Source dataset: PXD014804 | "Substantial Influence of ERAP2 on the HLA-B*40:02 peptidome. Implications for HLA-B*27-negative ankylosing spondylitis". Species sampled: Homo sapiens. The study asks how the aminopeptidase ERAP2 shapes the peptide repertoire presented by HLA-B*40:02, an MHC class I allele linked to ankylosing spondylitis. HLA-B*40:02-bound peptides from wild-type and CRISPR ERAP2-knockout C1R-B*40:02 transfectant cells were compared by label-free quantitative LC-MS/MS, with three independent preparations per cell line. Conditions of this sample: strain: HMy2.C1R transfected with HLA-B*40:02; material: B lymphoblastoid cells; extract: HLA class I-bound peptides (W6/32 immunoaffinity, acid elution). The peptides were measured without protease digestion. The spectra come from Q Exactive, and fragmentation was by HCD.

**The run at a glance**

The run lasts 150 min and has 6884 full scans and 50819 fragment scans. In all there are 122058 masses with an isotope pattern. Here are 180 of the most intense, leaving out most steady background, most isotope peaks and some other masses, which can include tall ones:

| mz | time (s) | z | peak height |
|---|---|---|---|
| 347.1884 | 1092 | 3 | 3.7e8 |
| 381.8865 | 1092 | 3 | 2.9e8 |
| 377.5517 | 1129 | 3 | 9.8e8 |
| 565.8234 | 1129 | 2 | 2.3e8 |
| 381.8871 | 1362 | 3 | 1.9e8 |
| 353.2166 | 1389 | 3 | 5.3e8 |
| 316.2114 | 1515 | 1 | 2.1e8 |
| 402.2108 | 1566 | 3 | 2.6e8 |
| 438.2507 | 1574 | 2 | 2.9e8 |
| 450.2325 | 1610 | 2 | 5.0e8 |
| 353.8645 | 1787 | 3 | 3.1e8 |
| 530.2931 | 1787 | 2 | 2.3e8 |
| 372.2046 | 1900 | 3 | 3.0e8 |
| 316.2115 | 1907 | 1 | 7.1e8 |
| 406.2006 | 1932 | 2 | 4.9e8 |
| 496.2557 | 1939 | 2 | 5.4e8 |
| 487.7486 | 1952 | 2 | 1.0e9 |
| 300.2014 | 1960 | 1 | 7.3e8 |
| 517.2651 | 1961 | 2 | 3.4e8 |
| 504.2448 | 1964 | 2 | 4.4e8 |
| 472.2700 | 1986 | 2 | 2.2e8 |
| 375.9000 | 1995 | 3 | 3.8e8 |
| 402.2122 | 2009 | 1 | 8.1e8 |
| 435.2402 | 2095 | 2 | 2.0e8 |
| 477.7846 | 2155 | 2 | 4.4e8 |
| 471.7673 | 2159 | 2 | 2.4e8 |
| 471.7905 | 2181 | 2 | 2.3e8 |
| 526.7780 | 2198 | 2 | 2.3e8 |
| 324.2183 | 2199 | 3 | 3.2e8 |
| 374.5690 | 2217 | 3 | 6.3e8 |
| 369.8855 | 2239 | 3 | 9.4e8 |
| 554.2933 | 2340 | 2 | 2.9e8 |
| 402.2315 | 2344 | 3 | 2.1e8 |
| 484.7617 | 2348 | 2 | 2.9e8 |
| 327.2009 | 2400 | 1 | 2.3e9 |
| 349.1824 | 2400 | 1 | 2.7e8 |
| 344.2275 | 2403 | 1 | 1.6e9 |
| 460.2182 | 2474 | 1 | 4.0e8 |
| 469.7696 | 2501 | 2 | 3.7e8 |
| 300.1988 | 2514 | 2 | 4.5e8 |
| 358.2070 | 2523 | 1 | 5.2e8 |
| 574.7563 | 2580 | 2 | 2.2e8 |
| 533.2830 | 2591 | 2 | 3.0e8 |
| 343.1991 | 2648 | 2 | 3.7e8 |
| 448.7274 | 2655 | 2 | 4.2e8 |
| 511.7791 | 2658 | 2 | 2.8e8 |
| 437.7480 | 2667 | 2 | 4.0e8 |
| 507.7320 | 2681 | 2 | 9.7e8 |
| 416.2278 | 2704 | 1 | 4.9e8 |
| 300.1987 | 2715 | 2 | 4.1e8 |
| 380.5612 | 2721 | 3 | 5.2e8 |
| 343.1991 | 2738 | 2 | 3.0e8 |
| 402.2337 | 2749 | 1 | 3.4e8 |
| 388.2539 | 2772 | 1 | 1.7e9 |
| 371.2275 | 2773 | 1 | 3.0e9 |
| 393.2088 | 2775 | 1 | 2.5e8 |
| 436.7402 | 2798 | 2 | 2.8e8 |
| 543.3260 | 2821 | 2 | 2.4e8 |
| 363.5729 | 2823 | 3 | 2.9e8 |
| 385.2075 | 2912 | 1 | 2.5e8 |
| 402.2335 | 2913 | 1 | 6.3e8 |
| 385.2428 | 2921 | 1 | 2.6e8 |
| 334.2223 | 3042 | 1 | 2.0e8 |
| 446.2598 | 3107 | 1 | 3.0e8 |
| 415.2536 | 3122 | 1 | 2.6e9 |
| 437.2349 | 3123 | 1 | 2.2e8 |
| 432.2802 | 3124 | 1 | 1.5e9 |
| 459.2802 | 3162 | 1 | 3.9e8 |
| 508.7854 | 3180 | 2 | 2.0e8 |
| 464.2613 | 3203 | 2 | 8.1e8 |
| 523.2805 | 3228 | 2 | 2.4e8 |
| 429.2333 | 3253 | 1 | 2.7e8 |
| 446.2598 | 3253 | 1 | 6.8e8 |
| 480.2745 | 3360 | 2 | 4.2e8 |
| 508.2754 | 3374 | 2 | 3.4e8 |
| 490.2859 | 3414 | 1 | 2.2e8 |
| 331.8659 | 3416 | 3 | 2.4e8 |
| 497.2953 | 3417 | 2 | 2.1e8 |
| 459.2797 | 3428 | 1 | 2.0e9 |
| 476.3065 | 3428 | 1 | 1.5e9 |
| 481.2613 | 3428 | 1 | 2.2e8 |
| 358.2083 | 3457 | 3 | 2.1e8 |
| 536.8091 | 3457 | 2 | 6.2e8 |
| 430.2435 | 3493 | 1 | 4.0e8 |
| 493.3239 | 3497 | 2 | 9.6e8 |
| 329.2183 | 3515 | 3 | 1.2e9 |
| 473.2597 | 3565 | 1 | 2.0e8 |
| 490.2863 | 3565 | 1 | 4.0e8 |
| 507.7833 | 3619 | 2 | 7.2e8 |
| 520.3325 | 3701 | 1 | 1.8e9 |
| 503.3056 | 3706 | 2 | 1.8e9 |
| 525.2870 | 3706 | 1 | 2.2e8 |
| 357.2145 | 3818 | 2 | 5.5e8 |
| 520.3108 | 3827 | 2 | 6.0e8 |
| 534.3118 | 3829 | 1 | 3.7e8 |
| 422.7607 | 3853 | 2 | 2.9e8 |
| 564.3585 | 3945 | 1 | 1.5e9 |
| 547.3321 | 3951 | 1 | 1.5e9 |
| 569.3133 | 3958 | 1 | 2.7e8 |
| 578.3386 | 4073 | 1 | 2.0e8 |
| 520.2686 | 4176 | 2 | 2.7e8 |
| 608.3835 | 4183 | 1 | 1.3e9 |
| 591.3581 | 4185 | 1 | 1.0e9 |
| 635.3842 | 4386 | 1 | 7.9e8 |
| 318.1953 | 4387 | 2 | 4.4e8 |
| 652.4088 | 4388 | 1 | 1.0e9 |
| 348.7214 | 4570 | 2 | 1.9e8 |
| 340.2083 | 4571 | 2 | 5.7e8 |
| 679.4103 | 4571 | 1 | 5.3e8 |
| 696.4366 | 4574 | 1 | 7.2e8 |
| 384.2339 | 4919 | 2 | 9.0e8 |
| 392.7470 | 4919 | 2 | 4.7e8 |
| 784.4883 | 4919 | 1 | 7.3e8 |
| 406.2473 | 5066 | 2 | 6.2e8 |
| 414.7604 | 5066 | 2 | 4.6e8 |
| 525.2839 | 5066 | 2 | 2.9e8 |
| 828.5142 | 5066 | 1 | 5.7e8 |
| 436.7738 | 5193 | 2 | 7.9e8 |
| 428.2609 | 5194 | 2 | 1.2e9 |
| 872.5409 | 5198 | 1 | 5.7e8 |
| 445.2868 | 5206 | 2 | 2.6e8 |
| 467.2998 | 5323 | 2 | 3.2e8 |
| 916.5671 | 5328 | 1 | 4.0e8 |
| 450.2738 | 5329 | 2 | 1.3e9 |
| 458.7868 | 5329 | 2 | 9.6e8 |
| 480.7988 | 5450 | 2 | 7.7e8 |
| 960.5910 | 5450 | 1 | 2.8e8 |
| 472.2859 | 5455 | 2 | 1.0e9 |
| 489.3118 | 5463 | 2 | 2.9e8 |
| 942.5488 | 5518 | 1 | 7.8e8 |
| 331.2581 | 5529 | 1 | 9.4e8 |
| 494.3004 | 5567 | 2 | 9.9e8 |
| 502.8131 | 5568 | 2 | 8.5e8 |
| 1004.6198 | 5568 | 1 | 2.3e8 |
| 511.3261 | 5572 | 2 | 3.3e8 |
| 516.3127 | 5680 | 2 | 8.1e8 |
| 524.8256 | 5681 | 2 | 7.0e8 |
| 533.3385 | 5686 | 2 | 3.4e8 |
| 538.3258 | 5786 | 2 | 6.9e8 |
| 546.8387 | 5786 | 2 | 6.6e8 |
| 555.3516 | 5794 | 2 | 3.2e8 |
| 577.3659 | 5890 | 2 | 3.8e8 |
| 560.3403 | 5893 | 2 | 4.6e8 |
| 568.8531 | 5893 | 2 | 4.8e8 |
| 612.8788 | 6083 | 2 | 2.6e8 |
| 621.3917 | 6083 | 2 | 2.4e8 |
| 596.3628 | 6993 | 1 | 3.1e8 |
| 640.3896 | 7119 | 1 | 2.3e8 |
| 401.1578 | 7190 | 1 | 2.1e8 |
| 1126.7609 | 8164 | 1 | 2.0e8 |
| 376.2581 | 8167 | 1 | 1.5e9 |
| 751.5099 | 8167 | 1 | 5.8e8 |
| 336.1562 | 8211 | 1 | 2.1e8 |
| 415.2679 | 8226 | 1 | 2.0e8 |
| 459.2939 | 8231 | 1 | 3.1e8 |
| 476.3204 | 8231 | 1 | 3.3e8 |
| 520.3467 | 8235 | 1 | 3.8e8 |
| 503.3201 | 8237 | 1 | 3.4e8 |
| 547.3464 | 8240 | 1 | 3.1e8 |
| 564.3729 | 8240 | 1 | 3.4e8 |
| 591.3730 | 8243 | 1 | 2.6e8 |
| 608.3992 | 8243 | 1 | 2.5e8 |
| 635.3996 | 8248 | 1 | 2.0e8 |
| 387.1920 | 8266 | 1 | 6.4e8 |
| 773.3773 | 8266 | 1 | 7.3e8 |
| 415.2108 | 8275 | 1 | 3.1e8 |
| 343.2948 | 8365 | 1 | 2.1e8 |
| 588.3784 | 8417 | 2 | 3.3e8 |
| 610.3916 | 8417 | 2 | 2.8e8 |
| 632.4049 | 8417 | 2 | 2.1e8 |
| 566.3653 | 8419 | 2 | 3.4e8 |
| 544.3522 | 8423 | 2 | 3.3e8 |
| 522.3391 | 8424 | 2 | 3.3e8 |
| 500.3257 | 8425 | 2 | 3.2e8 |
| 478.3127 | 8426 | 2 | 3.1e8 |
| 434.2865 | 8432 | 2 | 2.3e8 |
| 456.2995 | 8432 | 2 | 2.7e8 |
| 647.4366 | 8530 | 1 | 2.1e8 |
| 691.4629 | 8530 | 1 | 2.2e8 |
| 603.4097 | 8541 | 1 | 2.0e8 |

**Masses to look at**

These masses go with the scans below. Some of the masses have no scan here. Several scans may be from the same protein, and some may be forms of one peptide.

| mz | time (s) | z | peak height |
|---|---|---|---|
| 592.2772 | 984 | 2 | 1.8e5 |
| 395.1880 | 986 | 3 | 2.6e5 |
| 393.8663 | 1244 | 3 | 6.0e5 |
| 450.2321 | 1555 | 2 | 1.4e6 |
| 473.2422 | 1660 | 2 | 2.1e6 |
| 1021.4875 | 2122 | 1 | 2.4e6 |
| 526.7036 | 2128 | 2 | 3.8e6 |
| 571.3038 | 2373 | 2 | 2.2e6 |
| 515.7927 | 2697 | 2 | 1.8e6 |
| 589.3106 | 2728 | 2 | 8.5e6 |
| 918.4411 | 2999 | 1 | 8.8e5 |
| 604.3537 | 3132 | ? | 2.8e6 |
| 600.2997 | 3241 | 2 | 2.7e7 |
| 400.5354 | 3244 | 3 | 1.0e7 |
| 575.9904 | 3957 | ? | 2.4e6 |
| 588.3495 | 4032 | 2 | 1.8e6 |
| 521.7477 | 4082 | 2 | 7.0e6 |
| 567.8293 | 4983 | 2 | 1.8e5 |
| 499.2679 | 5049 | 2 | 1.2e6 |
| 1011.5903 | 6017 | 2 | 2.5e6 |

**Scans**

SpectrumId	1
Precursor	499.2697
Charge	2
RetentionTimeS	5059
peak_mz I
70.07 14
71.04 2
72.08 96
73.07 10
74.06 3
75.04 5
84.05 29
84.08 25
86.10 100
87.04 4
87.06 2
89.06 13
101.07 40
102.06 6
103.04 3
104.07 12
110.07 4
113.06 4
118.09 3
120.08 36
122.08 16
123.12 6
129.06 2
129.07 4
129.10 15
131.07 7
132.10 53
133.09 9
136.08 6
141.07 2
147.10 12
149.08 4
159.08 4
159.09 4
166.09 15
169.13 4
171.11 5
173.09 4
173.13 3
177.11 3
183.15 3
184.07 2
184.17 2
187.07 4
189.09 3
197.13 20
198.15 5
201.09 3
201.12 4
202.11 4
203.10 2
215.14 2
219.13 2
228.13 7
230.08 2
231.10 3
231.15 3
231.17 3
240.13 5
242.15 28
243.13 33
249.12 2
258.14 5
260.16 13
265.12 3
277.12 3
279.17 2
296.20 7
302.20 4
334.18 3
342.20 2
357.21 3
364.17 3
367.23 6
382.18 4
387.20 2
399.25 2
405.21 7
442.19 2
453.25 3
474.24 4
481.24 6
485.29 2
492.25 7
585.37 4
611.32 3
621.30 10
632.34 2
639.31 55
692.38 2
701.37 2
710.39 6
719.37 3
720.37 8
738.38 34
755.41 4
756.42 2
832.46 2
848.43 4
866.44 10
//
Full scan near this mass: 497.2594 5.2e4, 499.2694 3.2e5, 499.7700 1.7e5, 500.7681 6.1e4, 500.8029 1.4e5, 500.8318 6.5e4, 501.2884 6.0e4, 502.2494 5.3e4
Peaks accounted for:
y1 +L 132.10
y2 +Q 260.16
b2 +KE 258.14
b3 +F 405.21
b4 +S 492.25
b5 +F 639.31
b6 +V 738.38
b7 +Q 866.44
y2-H2O 242.15
y2-NH3 243.13
y3-NH3 342.20
b2-H2O 240.13
b3-H2O 387.20
b4-H2O 474.24
b5-H2O 621.30
b6-H2O 720.37
b7-H2O 848.43
a6 710.39
internal VQ 228.13
internal EF-CO 249.12
internal EF 277.12
internal FSF-H2O 364.17
internal FSF 382.18
internal FSFV 481.24
imm. V 72.08
imm. E-H2O 84.05
imm. K-NH3 84.08
imm. L/I 86.10
imm. Q 101.07
imm. E 102.06
imm. F 120.08
Ranking: {"KEFSFVQL": "99%"}
Protein: Argininosuccinate lyase (ASL, P04424)

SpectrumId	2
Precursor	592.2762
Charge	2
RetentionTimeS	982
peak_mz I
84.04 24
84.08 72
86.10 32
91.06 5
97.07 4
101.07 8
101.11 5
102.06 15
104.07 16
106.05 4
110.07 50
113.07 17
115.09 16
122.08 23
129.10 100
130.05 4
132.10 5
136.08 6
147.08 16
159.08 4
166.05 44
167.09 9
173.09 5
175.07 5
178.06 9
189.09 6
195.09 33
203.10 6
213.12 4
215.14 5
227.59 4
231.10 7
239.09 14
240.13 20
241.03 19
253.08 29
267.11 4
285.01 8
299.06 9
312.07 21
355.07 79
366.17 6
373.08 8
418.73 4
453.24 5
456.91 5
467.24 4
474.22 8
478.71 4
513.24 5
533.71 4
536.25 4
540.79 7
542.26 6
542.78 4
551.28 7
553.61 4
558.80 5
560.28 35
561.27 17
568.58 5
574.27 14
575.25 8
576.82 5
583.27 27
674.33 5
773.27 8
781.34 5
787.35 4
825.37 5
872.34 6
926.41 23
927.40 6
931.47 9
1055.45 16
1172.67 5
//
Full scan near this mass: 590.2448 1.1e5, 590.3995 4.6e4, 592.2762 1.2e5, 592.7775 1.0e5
Peaks accounted for:
y1 +M[Oxidation] 166.05
y2 +S 253.08
y3 +L 366.17
y7 825.37
y8 +T 926.41
y9 +E 1055.45
b4 474.22
b8 931.47
y2-CH4SO 189.09
b2-H2O 240.13
a1 101.11
prec-H2O++ 583.27
imm. E-H2O 84.04
imm. K-NH3 84.08
imm. L/I 86.10
imm. E 102.06
Ranking: {"KETDSKELSM[Oxidation]": "99%"}
Protein: E3 SUMO-protein ligase ZBED1 (ZBED1, O96006)

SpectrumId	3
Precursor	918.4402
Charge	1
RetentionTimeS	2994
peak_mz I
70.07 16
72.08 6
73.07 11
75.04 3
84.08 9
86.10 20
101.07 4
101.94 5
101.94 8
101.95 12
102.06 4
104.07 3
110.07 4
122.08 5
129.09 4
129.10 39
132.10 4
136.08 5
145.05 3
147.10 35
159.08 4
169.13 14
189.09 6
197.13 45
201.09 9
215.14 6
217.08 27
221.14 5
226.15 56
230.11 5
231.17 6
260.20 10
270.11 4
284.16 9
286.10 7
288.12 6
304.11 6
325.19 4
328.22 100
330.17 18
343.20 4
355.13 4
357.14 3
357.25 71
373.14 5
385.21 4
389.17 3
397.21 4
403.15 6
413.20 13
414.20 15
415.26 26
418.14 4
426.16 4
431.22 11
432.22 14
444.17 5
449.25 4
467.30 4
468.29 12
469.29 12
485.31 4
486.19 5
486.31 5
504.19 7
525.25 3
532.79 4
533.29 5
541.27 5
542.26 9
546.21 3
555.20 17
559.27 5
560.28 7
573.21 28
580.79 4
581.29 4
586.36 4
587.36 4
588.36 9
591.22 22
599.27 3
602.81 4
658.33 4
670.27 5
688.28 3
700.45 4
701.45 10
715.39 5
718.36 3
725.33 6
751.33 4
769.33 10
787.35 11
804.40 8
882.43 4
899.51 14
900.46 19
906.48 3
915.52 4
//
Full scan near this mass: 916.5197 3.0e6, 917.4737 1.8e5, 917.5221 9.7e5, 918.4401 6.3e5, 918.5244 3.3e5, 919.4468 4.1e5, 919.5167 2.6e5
Peaks accounted for:
y1 +L 132.10
y2 +V 231.17
y3 +P 328.22
y4 +S 415.26
y7 +SDT 718.36
b2 +AE 201.09
b3 +S 288.12
b4 +D 403.15
b5 +T 504.19
b6 +S 591.22
b7 +P 688.28
b8 +V 787.35
b5-H2O 486.19
b6-H2O 573.21
b7-H2O 670.27
b8-H2O 769.33
internal SPV 284.16
internal SDT-H2O 286.10
internal SDT 304.11
internal TSPV 385.21
imm. P 70.07
imm. V 72.08
imm. L/I 86.10
imm. E 102.06
Ranking: {"AESDTSPVL": "99%"}
Protein: Protein SCAF11 (SCAF11, Q99590)

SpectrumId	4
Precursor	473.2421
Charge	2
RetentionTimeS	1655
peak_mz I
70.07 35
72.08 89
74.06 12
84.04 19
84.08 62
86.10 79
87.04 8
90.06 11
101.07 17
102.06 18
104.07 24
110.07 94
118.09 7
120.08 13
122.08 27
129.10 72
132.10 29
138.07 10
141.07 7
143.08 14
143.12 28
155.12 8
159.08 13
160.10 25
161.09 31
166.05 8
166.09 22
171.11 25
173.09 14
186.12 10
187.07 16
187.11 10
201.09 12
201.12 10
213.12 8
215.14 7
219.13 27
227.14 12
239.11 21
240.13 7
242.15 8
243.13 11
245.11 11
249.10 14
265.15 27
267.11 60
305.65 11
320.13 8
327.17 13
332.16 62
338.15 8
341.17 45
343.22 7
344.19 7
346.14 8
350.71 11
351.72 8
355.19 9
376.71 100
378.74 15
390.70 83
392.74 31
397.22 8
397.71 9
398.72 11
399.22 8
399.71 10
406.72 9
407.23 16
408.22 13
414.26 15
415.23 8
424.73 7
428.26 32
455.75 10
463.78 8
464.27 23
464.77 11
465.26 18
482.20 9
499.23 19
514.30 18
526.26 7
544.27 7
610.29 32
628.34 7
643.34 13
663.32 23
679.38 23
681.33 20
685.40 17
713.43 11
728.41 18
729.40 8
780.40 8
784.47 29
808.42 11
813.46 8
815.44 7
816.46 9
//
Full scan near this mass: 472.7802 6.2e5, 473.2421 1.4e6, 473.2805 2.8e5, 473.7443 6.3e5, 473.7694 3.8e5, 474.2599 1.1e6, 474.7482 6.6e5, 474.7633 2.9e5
Peaks accounted for:
y1 +F 166.09
y2 +V 265.15
y7 679.38
y8 +E 808.42
b2 +HE 267.11
b3 +A 338.15
b5 +SG 482.20
b6 +K 610.29
b6++ 305.65
b7 +A 681.33
b7++ 341.17
b8 +V 780.40
b8++ 390.70
b2-H2O 249.10
b3-H2O 320.13
b7-H2O 663.32
b7-H2O++ 332.16
a2 239.11
internal ASGK 344.19
imm. V 72.08
imm. E-H2O 84.04
imm. K-NH3 84.08
imm. E 102.06
imm. H 110.07
imm. F 120.08
Ranking: {"HEASGKAVF": "99%"}
Protein: Argininosuccinate lyase (ASL, P04424)

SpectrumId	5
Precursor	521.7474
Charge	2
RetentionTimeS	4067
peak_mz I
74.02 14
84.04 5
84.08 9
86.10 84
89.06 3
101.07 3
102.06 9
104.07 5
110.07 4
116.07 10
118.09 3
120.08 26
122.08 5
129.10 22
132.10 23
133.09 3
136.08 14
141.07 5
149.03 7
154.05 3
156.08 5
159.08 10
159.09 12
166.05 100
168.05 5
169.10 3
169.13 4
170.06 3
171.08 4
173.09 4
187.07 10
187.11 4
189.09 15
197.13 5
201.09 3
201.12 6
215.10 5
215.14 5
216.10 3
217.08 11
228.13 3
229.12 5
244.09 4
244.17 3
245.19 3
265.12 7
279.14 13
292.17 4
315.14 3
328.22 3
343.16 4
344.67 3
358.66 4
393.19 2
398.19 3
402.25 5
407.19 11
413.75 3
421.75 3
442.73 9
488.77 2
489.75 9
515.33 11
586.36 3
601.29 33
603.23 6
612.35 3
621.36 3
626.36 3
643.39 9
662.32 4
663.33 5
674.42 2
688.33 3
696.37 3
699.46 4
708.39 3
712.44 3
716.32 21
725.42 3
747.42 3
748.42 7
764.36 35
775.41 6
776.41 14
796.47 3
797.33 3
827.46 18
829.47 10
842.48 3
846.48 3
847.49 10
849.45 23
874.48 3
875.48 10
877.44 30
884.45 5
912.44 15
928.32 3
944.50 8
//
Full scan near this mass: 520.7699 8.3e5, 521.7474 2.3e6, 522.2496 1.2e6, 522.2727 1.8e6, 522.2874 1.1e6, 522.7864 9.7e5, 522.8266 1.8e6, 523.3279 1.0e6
Peaks accounted for:
y1 +M[Oxidation] 166.05
y2 +L 279.14
b5 601.29
b6 +Y 764.36
b7 +L 877.44
y1-CH4SO 102.06
y2-CH4SO 215.14
a7 849.45
prec-CH4SO++ 489.75
imm. L/I 86.10
imm. Y 136.08
Ranking: {"RDLTDYLM[Oxidation]": "80%"}
Protein: Actin, cytoplasmic 2 (ACTG1, P63261) (or a close relative), if the peptide is right

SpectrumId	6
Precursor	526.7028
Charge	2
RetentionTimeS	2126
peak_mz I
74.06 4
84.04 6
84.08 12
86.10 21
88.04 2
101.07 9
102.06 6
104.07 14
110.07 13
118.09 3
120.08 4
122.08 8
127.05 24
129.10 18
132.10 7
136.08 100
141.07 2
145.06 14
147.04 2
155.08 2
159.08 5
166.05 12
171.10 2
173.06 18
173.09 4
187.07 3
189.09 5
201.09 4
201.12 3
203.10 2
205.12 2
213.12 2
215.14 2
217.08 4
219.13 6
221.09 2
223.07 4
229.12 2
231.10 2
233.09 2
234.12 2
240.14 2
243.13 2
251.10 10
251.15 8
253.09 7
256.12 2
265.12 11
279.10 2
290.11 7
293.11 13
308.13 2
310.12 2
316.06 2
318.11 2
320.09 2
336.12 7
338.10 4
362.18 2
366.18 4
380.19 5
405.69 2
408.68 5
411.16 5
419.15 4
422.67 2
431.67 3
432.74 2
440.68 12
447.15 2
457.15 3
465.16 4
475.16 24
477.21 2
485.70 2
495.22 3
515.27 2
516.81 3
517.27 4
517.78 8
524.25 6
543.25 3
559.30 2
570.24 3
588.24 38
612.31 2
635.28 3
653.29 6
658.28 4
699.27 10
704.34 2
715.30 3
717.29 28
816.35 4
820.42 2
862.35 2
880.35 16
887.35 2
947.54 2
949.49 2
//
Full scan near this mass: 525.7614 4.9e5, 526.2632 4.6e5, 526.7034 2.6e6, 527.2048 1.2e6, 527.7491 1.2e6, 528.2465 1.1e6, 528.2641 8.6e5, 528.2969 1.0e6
Peaks accounted for:
y1 +M[Oxidation] 166.05
y2 +G 223.07
y3 +D 338.10
y4 +H 475.16
y5 +I 588.24
y6 +E 717.29
y7 +Y 880.35
y7++ 440.68
b2 +GD 173.06
b3 +Y 336.12
b4 +E 465.16
b6 +IH 715.30
b8 +DG 887.35
y2-CH4SO 159.08
y3-H2O 320.09
y4-CH4SO 411.16
y4-H2O 457.15
y5-CH4SO 524.25
y6-CH4SO 653.29
y6-H2O 699.27
y7-CH4SO 816.35
y7-CH4SO++ 408.68
y7-H2O++ 431.67
b3-H2O 318.11
b4-H2O 447.15
a2 145.06
a3 308.13
internal EI-CO 215.14
internal EI 243.13
internal DY-CO 251.10
internal IH 251.15
internal HD 253.09
internal YE-CO 265.12
internal DY 279.10
internal YE 293.11
internal HDG 310.12
internal EIH-H2O 362.18
internal IHD 366.18
internal EIH 380.19
internal EIHD 495.22
internal YEIH 543.25
imm. E-H2O 84.04
imm. L/I 86.10
imm. D 88.04
imm. E 102.06
imm. H 110.07
imm. Y 136.08
Ranking: {"GDYEIHDGM[Oxidation]": "99%"}
Protein: Ubiquitin-like protein 5 (UBL5, Q9BZL1)

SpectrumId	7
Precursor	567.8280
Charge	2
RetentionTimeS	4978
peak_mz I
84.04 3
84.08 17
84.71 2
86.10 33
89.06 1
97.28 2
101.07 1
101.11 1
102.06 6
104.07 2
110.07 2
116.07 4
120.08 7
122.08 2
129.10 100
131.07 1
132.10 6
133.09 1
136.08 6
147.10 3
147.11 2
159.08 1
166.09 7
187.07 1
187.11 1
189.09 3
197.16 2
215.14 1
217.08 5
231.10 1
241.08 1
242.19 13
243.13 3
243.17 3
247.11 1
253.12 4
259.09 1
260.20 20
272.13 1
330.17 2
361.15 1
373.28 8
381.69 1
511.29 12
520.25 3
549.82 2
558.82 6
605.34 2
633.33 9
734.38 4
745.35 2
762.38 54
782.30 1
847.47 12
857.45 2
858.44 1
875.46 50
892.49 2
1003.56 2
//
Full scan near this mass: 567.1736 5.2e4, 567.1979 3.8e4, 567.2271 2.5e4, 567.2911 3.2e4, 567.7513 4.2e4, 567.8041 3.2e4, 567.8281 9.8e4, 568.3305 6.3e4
Peaks accounted for:
y1 +L 132.10
y2 +K 260.20
y3 +L 373.28
b2 +RD 272.13
b4 +FT 520.25
b5 +L 633.33
b6 +E 762.38
b6++ 381.69
b7 +L 875.46
b8 +K 1003.56
y2-H2O 242.19
y2-NH3 243.17
b6-NH3 745.35
b7-H2O 857.45
a5 605.34
a6 734.38
a7 847.47
prec-H2O++ 558.82
internal TL 215.14
internal LE 243.13
imm. E-H2O 84.04
imm. K-NH3 84.08
imm. L/I 86.10
imm. K 101.11
imm. E 102.06
imm. F 120.08
Ranking: {"RDFTLELKL": "99%"}
Protein: Guanylate-binding protein 4 (GBP4, Q96PP9) (or a close relative)

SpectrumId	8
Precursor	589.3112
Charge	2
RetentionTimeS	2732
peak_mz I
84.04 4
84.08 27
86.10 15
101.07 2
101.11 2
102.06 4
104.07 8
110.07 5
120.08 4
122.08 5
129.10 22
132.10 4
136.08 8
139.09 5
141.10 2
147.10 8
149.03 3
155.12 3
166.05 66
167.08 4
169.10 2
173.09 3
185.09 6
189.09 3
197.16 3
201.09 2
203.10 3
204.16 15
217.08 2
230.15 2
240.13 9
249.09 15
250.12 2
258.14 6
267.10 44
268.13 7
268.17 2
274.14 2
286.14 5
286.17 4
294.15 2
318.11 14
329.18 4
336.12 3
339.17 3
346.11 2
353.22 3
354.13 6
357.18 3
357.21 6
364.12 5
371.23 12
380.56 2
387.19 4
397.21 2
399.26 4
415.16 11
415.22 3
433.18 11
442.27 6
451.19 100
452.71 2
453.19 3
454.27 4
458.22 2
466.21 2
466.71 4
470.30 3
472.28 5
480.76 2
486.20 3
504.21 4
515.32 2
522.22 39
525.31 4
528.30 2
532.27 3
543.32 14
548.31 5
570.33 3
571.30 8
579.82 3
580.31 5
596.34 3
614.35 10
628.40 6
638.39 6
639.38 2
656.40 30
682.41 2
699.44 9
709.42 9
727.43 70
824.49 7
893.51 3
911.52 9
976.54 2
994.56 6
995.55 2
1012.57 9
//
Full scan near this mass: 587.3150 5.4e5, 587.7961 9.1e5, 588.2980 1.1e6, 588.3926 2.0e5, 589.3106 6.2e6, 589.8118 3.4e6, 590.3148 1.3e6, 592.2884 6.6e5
Peaks accounted for:
y1 +M[Oxidation] 166.05
y2 +T 267.10
y3 +S 354.13
y4 +P 451.19
y5 +A 522.22
b2 +KE 258.14
b3 +I 371.23
b4 +T 472.28
b5 +A 543.32
b6 +L 656.40
b7 +A 727.43
b8 +P 824.49
b9 +S 911.52
b10 +T 1012.57
y2-CH4SO 203.10
y2-H2O 249.09
y3-H2O 336.12
y4-CH4SO 387.19
y4-H2O 433.18
y5-CH4SO 458.22
y5-H2O 504.21
b2-H2O 240.13
b3-H2O 353.22
b4-H2O 454.27
b5-H2O 525.31
b6-H2O 638.39
b7-H2O 709.42
b9-H2O 893.51
b10-H2O 994.56
a1 101.11
a2 230.15
a5 515.32
a6 628.40
a7 699.44
prec-H2O++ 580.31
internal AP-CO 141.10
internal PS-H2O 167.08
internal AP 169.10
internal TA 173.09
internal PS 185.09
internal ST 189.09
internal APST 357.18
internal TALA 357.21
internal ITAL 399.26
internal EITA 415.22
imm. E-H2O 84.04
imm. K-NH3 84.08
imm. L/I 86.10
imm. E 102.06
Ranking: {"KEITALAPSTM[Oxidation]": "99%"}
Protein: Actin, cytoplasmic 2 (ACTG1, P63261) (or a close relative)

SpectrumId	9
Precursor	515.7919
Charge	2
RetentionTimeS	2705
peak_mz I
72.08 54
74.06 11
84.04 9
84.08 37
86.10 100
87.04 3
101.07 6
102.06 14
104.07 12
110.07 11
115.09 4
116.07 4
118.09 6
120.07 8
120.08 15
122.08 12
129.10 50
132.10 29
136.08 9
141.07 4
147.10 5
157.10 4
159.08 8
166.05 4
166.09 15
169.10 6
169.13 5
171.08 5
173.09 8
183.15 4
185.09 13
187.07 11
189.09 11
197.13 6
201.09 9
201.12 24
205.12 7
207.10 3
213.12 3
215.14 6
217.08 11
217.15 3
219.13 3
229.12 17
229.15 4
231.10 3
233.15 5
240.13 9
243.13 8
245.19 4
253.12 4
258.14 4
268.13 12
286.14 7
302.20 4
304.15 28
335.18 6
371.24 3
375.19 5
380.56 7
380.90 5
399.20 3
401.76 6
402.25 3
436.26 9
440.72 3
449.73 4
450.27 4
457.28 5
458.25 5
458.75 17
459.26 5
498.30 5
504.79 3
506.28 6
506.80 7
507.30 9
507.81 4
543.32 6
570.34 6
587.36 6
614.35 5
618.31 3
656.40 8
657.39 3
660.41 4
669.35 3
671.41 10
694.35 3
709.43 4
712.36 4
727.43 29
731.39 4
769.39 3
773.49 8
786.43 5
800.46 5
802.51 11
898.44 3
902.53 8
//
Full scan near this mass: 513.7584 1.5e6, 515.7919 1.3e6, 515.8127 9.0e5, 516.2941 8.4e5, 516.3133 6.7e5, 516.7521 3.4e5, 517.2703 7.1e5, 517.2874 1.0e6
Compared with scan 8, this peptide measures about 147.04 Da lighter. The peaks in common include that scan's b2, b5, b6 and b7. Moved by the same mass: scan 8's y2 to 120.07 (y1 here), y3 to 207.10 (y2 here), y4 to 304.15 (y3 here), y5 to 375.19 (y4 here).
Peaks accounted for:
y1 +T 120.07
y2 +S 207.10
y3 +P 304.15
y4 +A 375.19
b2 +KE 258.14
b5 +ITA 543.32
b6 +L 656.40
b7 +A 727.43
y1-H2O 102.06
y2-H2O 189.09
y3-H2O 286.14
b2-H2O 240.13
imm. T 74.06
imm. E-H2O 84.04
imm. K-NH3 84.08
imm. L/I 86.10
Ranking: {"KEITALAPST": "99%"}
Protein: Actin, cytoplasmic 2 (ACTG1, P63261) (or a close relative)

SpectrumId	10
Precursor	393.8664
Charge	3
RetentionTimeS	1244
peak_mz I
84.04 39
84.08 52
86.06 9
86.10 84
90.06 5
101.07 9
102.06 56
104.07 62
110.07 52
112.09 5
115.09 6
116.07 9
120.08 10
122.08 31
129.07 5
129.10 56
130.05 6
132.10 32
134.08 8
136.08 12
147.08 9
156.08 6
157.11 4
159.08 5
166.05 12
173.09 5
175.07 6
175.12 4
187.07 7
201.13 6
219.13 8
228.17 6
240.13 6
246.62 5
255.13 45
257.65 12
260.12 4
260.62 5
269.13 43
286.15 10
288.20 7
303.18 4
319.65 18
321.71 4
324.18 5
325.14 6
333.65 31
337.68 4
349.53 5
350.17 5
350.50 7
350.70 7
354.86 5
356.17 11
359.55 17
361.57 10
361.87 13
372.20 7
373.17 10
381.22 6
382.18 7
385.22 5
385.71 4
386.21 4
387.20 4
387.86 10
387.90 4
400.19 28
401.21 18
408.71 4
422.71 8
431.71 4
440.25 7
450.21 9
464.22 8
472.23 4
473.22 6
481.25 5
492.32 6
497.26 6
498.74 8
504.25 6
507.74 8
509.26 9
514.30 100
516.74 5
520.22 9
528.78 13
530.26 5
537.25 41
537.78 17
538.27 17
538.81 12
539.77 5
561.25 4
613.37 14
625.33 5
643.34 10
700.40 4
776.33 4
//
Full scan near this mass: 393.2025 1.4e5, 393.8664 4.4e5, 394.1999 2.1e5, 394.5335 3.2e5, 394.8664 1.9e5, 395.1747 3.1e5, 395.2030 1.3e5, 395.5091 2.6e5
Peaks accounted for:
y1 +L 132.10
y2 +R 288.20
y4 +PE 514.30
y4++ 257.65
y5 +E 643.34
b2 +RE 286.15
b3 +N 400.19
b4 +H 537.25
b4++ 269.13
b5++ +E 333.65
b6++ +P 382.18
y5-H2O 625.33
b4-NH3 520.22
b4-H2O++ 260.12
b4-NH3++ 260.62
b5-NH3++ 325.14
a3 372.20
imm. E-H2O 84.04
imm. L/I 86.10
imm. E 102.06
imm. H 110.07
imm. R-NH3 112.09
Ranking: {"RENHEPERL": "99%"}
Protein: Enhancer of polycomb homolog 2 (EPC2, Q52LR7)

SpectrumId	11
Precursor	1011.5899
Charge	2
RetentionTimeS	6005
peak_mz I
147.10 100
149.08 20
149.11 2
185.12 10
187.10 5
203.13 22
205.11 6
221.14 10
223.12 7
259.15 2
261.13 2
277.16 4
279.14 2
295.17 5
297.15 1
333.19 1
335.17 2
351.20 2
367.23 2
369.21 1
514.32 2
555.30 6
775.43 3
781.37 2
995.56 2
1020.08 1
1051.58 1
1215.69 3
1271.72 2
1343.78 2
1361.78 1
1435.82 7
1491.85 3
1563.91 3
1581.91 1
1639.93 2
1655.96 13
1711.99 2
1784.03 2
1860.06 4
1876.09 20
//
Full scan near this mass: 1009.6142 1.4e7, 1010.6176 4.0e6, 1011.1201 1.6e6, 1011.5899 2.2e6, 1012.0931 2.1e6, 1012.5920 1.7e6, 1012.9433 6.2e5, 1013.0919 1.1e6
Peaks accounted for: none made
Ranking: no confident match

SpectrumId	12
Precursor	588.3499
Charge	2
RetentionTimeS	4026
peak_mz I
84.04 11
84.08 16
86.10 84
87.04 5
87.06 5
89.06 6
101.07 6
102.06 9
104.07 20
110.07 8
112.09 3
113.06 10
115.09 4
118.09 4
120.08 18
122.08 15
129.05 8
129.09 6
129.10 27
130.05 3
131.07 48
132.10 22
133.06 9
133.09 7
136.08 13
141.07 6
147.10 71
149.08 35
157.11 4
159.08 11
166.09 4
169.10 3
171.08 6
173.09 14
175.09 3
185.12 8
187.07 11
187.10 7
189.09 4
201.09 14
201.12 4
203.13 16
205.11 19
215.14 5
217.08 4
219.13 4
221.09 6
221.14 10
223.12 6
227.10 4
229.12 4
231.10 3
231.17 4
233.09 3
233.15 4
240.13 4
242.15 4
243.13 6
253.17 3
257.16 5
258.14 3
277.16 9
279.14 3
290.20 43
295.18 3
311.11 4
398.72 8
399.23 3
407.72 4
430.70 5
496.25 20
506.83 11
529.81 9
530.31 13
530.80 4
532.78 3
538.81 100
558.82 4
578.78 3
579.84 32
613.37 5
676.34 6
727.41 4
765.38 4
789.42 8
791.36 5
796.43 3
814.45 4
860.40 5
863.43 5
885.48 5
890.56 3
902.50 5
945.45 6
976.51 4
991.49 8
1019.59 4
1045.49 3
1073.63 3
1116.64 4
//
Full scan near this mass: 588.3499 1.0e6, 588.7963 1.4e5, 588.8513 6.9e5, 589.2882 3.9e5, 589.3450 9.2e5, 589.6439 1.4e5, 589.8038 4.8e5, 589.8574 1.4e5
Peaks accounted for:
y1 +V 118.09
y8 1019.59
b5 676.34
b6 +I 789.42
b7 +L 902.50
b8++ +R 529.81
y2-NH3 257.16
b4-NH3 496.25
b7-NH3 885.48
prec-NH3++ 579.84
imm. E-H2O 84.04
imm. L/I 86.10
imm. N 87.06
imm. E 102.06
imm. R-NH3 112.09
imm. Y 136.08
Ranking: {"REINYILRV": "99%"}
Protein: E3 ubiquitin-protein ligase HUWE1 (HUWE1, Q7Z6Z7)

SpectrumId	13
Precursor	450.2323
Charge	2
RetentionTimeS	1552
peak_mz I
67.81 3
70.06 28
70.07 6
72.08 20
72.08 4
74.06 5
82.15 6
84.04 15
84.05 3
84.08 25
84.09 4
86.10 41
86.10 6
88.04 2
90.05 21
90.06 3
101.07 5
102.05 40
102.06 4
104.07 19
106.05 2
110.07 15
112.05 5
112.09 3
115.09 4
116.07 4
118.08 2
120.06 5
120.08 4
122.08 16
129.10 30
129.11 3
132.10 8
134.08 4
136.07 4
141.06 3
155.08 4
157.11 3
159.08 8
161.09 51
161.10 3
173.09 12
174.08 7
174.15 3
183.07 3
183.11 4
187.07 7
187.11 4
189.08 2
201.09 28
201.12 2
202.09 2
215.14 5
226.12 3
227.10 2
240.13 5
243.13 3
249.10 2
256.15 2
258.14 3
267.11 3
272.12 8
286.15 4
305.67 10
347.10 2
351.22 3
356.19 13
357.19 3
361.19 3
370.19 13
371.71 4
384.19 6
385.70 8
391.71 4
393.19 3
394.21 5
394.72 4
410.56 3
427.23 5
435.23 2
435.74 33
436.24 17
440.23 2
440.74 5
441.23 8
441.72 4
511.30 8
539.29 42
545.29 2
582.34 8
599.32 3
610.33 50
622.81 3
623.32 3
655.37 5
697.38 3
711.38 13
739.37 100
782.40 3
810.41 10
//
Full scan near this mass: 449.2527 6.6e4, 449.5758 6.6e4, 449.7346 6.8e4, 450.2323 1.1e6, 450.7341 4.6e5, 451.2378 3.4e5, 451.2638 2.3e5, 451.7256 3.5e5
Peaks accounted for:
y1 +A 90.05
y2 +A 161.09
b2 +RE 286.15
b4 +GP 440.23
b5 +V 539.29
b6 +A 610.33
b6++ 305.67
b7 +E 739.37
b7++ 370.19
b8 +A 810.41
y3-H2O 272.12
b7-H2O++ 361.19
a1 129.11
a5 511.30
a6 582.34
a7 711.38
prec-H2O++ 441.23
prec-NH3++ 441.72
imm. P 70.06
imm. V 72.08
imm. E-H2O 84.04
imm. E 102.05
imm. R-NH3 112.09
Ranking: {"REGPVAEAA": "99%"}
Protein: EP300-interacting inhibitor of differentiation 2B (EID2B, Q96D98)

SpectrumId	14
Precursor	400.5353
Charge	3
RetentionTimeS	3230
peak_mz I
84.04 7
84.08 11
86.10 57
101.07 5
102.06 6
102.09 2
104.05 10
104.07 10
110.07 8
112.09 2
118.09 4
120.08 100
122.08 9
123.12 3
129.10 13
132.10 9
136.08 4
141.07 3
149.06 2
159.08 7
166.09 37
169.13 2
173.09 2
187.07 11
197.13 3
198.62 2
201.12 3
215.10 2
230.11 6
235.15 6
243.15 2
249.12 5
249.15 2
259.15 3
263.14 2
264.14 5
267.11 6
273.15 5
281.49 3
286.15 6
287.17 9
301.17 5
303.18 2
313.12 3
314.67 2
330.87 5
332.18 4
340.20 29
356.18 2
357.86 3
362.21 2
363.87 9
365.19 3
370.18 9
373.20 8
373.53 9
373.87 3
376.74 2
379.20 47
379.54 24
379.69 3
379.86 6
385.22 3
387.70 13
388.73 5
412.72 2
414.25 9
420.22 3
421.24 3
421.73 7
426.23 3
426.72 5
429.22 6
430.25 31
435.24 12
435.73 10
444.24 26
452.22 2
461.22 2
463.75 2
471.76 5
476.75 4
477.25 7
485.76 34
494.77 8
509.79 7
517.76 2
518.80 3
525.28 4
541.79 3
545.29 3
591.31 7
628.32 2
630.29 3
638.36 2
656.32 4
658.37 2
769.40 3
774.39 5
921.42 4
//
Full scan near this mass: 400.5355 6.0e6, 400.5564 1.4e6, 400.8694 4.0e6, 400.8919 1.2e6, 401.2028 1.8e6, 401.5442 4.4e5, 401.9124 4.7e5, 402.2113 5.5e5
Peaks accounted for:
y1 +F 166.09
y2 +M[Oxidation] 313.12
b2 +RE 286.15
b3 +K 414.25
b4++ +M 273.15
b6 +TQ 774.39
b6++ 387.70
b7++ +I 444.24
b8++ +M[Oxidation] 517.76
y2-CH4SO 249.12
y3-CH4SO 362.21
y5-CH4SO 591.31
b3-H2O++ 198.62
b4-H2O++ 264.14
b5-H2O 628.32
b5-H2O++ 314.67
b7-H2O++ 435.24
b7-NH3++ 435.73
imm. E-H2O 84.04
imm. K-NH3 84.08
imm. L/I 86.10
imm. Q 101.07
imm. E 102.06
imm. M 104.05
imm. R-NH3 112.09
imm. F 120.08
Ranking: {"REKMTQIM[Oxidation]F": "99%"}
Protein: Actin, cytoplasmic 2 (ACTG1, P63261) (or a close relative)

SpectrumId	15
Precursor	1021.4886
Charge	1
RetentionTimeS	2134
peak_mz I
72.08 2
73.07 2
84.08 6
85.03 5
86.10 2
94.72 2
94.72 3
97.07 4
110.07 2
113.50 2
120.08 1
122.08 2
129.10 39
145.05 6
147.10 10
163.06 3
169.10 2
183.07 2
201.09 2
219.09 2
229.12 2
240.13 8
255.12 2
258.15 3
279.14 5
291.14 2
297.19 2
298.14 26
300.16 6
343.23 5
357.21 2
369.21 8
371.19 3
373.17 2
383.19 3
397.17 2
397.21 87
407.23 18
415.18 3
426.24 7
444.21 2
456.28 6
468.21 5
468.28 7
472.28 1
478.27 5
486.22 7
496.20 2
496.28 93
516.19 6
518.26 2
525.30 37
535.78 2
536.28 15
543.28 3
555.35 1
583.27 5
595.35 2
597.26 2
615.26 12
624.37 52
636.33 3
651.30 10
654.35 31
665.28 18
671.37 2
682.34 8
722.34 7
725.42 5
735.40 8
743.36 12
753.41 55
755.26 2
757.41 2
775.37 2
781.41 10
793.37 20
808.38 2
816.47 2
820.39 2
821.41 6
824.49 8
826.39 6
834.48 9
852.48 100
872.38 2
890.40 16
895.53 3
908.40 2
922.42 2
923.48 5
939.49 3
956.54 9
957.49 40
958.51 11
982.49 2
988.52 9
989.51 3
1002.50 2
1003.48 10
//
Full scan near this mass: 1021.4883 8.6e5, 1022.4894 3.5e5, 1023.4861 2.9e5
Peaks accounted for:
y2 +M[Oxidation]L 279.14
y3 +K 407.23
y4 +E 536.28
y5 +D 651.30
y6 +A 722.34
y7 +V 821.41
b2 +AE 201.09
b3 +V 300.16
b4 +A 371.19
b5 +D 486.22
b6 +E 615.26
b7 +K 743.36
b8 +M[Oxidation] 890.40
y3-CH4SO 343.23
y4-CH4SO 472.28
y4-H2O 518.26
y7-CH4SO 757.41
b5-H2O 468.21
b6-H2O 597.26
b8-CH4SO 826.39
b8-H2O 872.38
prec-CH4SO 957.49
prec-H2O 1003.48
imm. V 72.08
imm. K-NH3 84.08
imm. L/I 86.10
Ranking: {"AEVADEKM[Oxidation]L": "90%"}
Protein: Condensin complex subunit 2 (NCAPH, Q15003)

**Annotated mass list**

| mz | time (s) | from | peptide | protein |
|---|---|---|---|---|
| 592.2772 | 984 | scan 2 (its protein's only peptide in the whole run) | KETDSKELSM[Oxidation] | ZBED1 (rests on one peptide) |
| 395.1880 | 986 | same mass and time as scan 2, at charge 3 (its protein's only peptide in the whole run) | KETDSKELSM[Oxidation] | ZBED1 (rests on one peptide) |
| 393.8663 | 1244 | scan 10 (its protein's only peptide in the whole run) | RENHEPERL | EPC2 (rests on one peptide) |
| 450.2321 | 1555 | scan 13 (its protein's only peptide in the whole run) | REGPVAEAA | EID2B (rests on one peptide) |
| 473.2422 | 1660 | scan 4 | HEASGKAVF | ASL |
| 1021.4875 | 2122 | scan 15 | AEVADEKM[Oxidation]L | NCAPH |
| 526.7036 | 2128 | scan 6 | GDYEIHDGM[Oxidation] | UBL5 |
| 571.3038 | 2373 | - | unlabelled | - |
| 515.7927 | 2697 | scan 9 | KEITALAPST | ACTG1 (or a close relative) |
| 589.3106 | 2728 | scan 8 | KEITALAPSTM[Oxidation] | ACTG1 (or a close relative) |
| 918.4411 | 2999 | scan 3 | AESDTSPVL | SCAF11 |
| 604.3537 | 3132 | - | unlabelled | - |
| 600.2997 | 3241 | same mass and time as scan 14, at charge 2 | REKMTQIM[Oxidation]F | ACTG1 (or a close relative) |
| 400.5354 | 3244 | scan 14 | REKMTQIM[Oxidation]F | ACTG1 (or a close relative) |
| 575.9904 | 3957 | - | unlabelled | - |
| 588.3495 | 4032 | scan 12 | REINYILRV | HUWE1 |
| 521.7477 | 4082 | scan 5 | RDLTDYLM[Oxidation] (uncertain) | ACTG1 (or a close relative), if the peptide is right |
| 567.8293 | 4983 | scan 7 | RDFTLELKL | GBP4 (or a close relative) |
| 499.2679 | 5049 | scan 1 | KEFSFVQL | ASL |
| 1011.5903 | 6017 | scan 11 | unlabelled | - |

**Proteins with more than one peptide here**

- Scans 1 and 4: 2 peptides of Argininosuccinate lyase (ASL, P04424). These scans cover residues 266-273 and 388-396 of its 464 residues.
- Scans 8, 9 and 14: 3 peptides of Actin, cytoplasmic 2 (ACTG1, P63261). These scans cover residues 116-124 and 315-325 of its 375 residues. Each could also come from a close relative. Scan 5 may belong here too.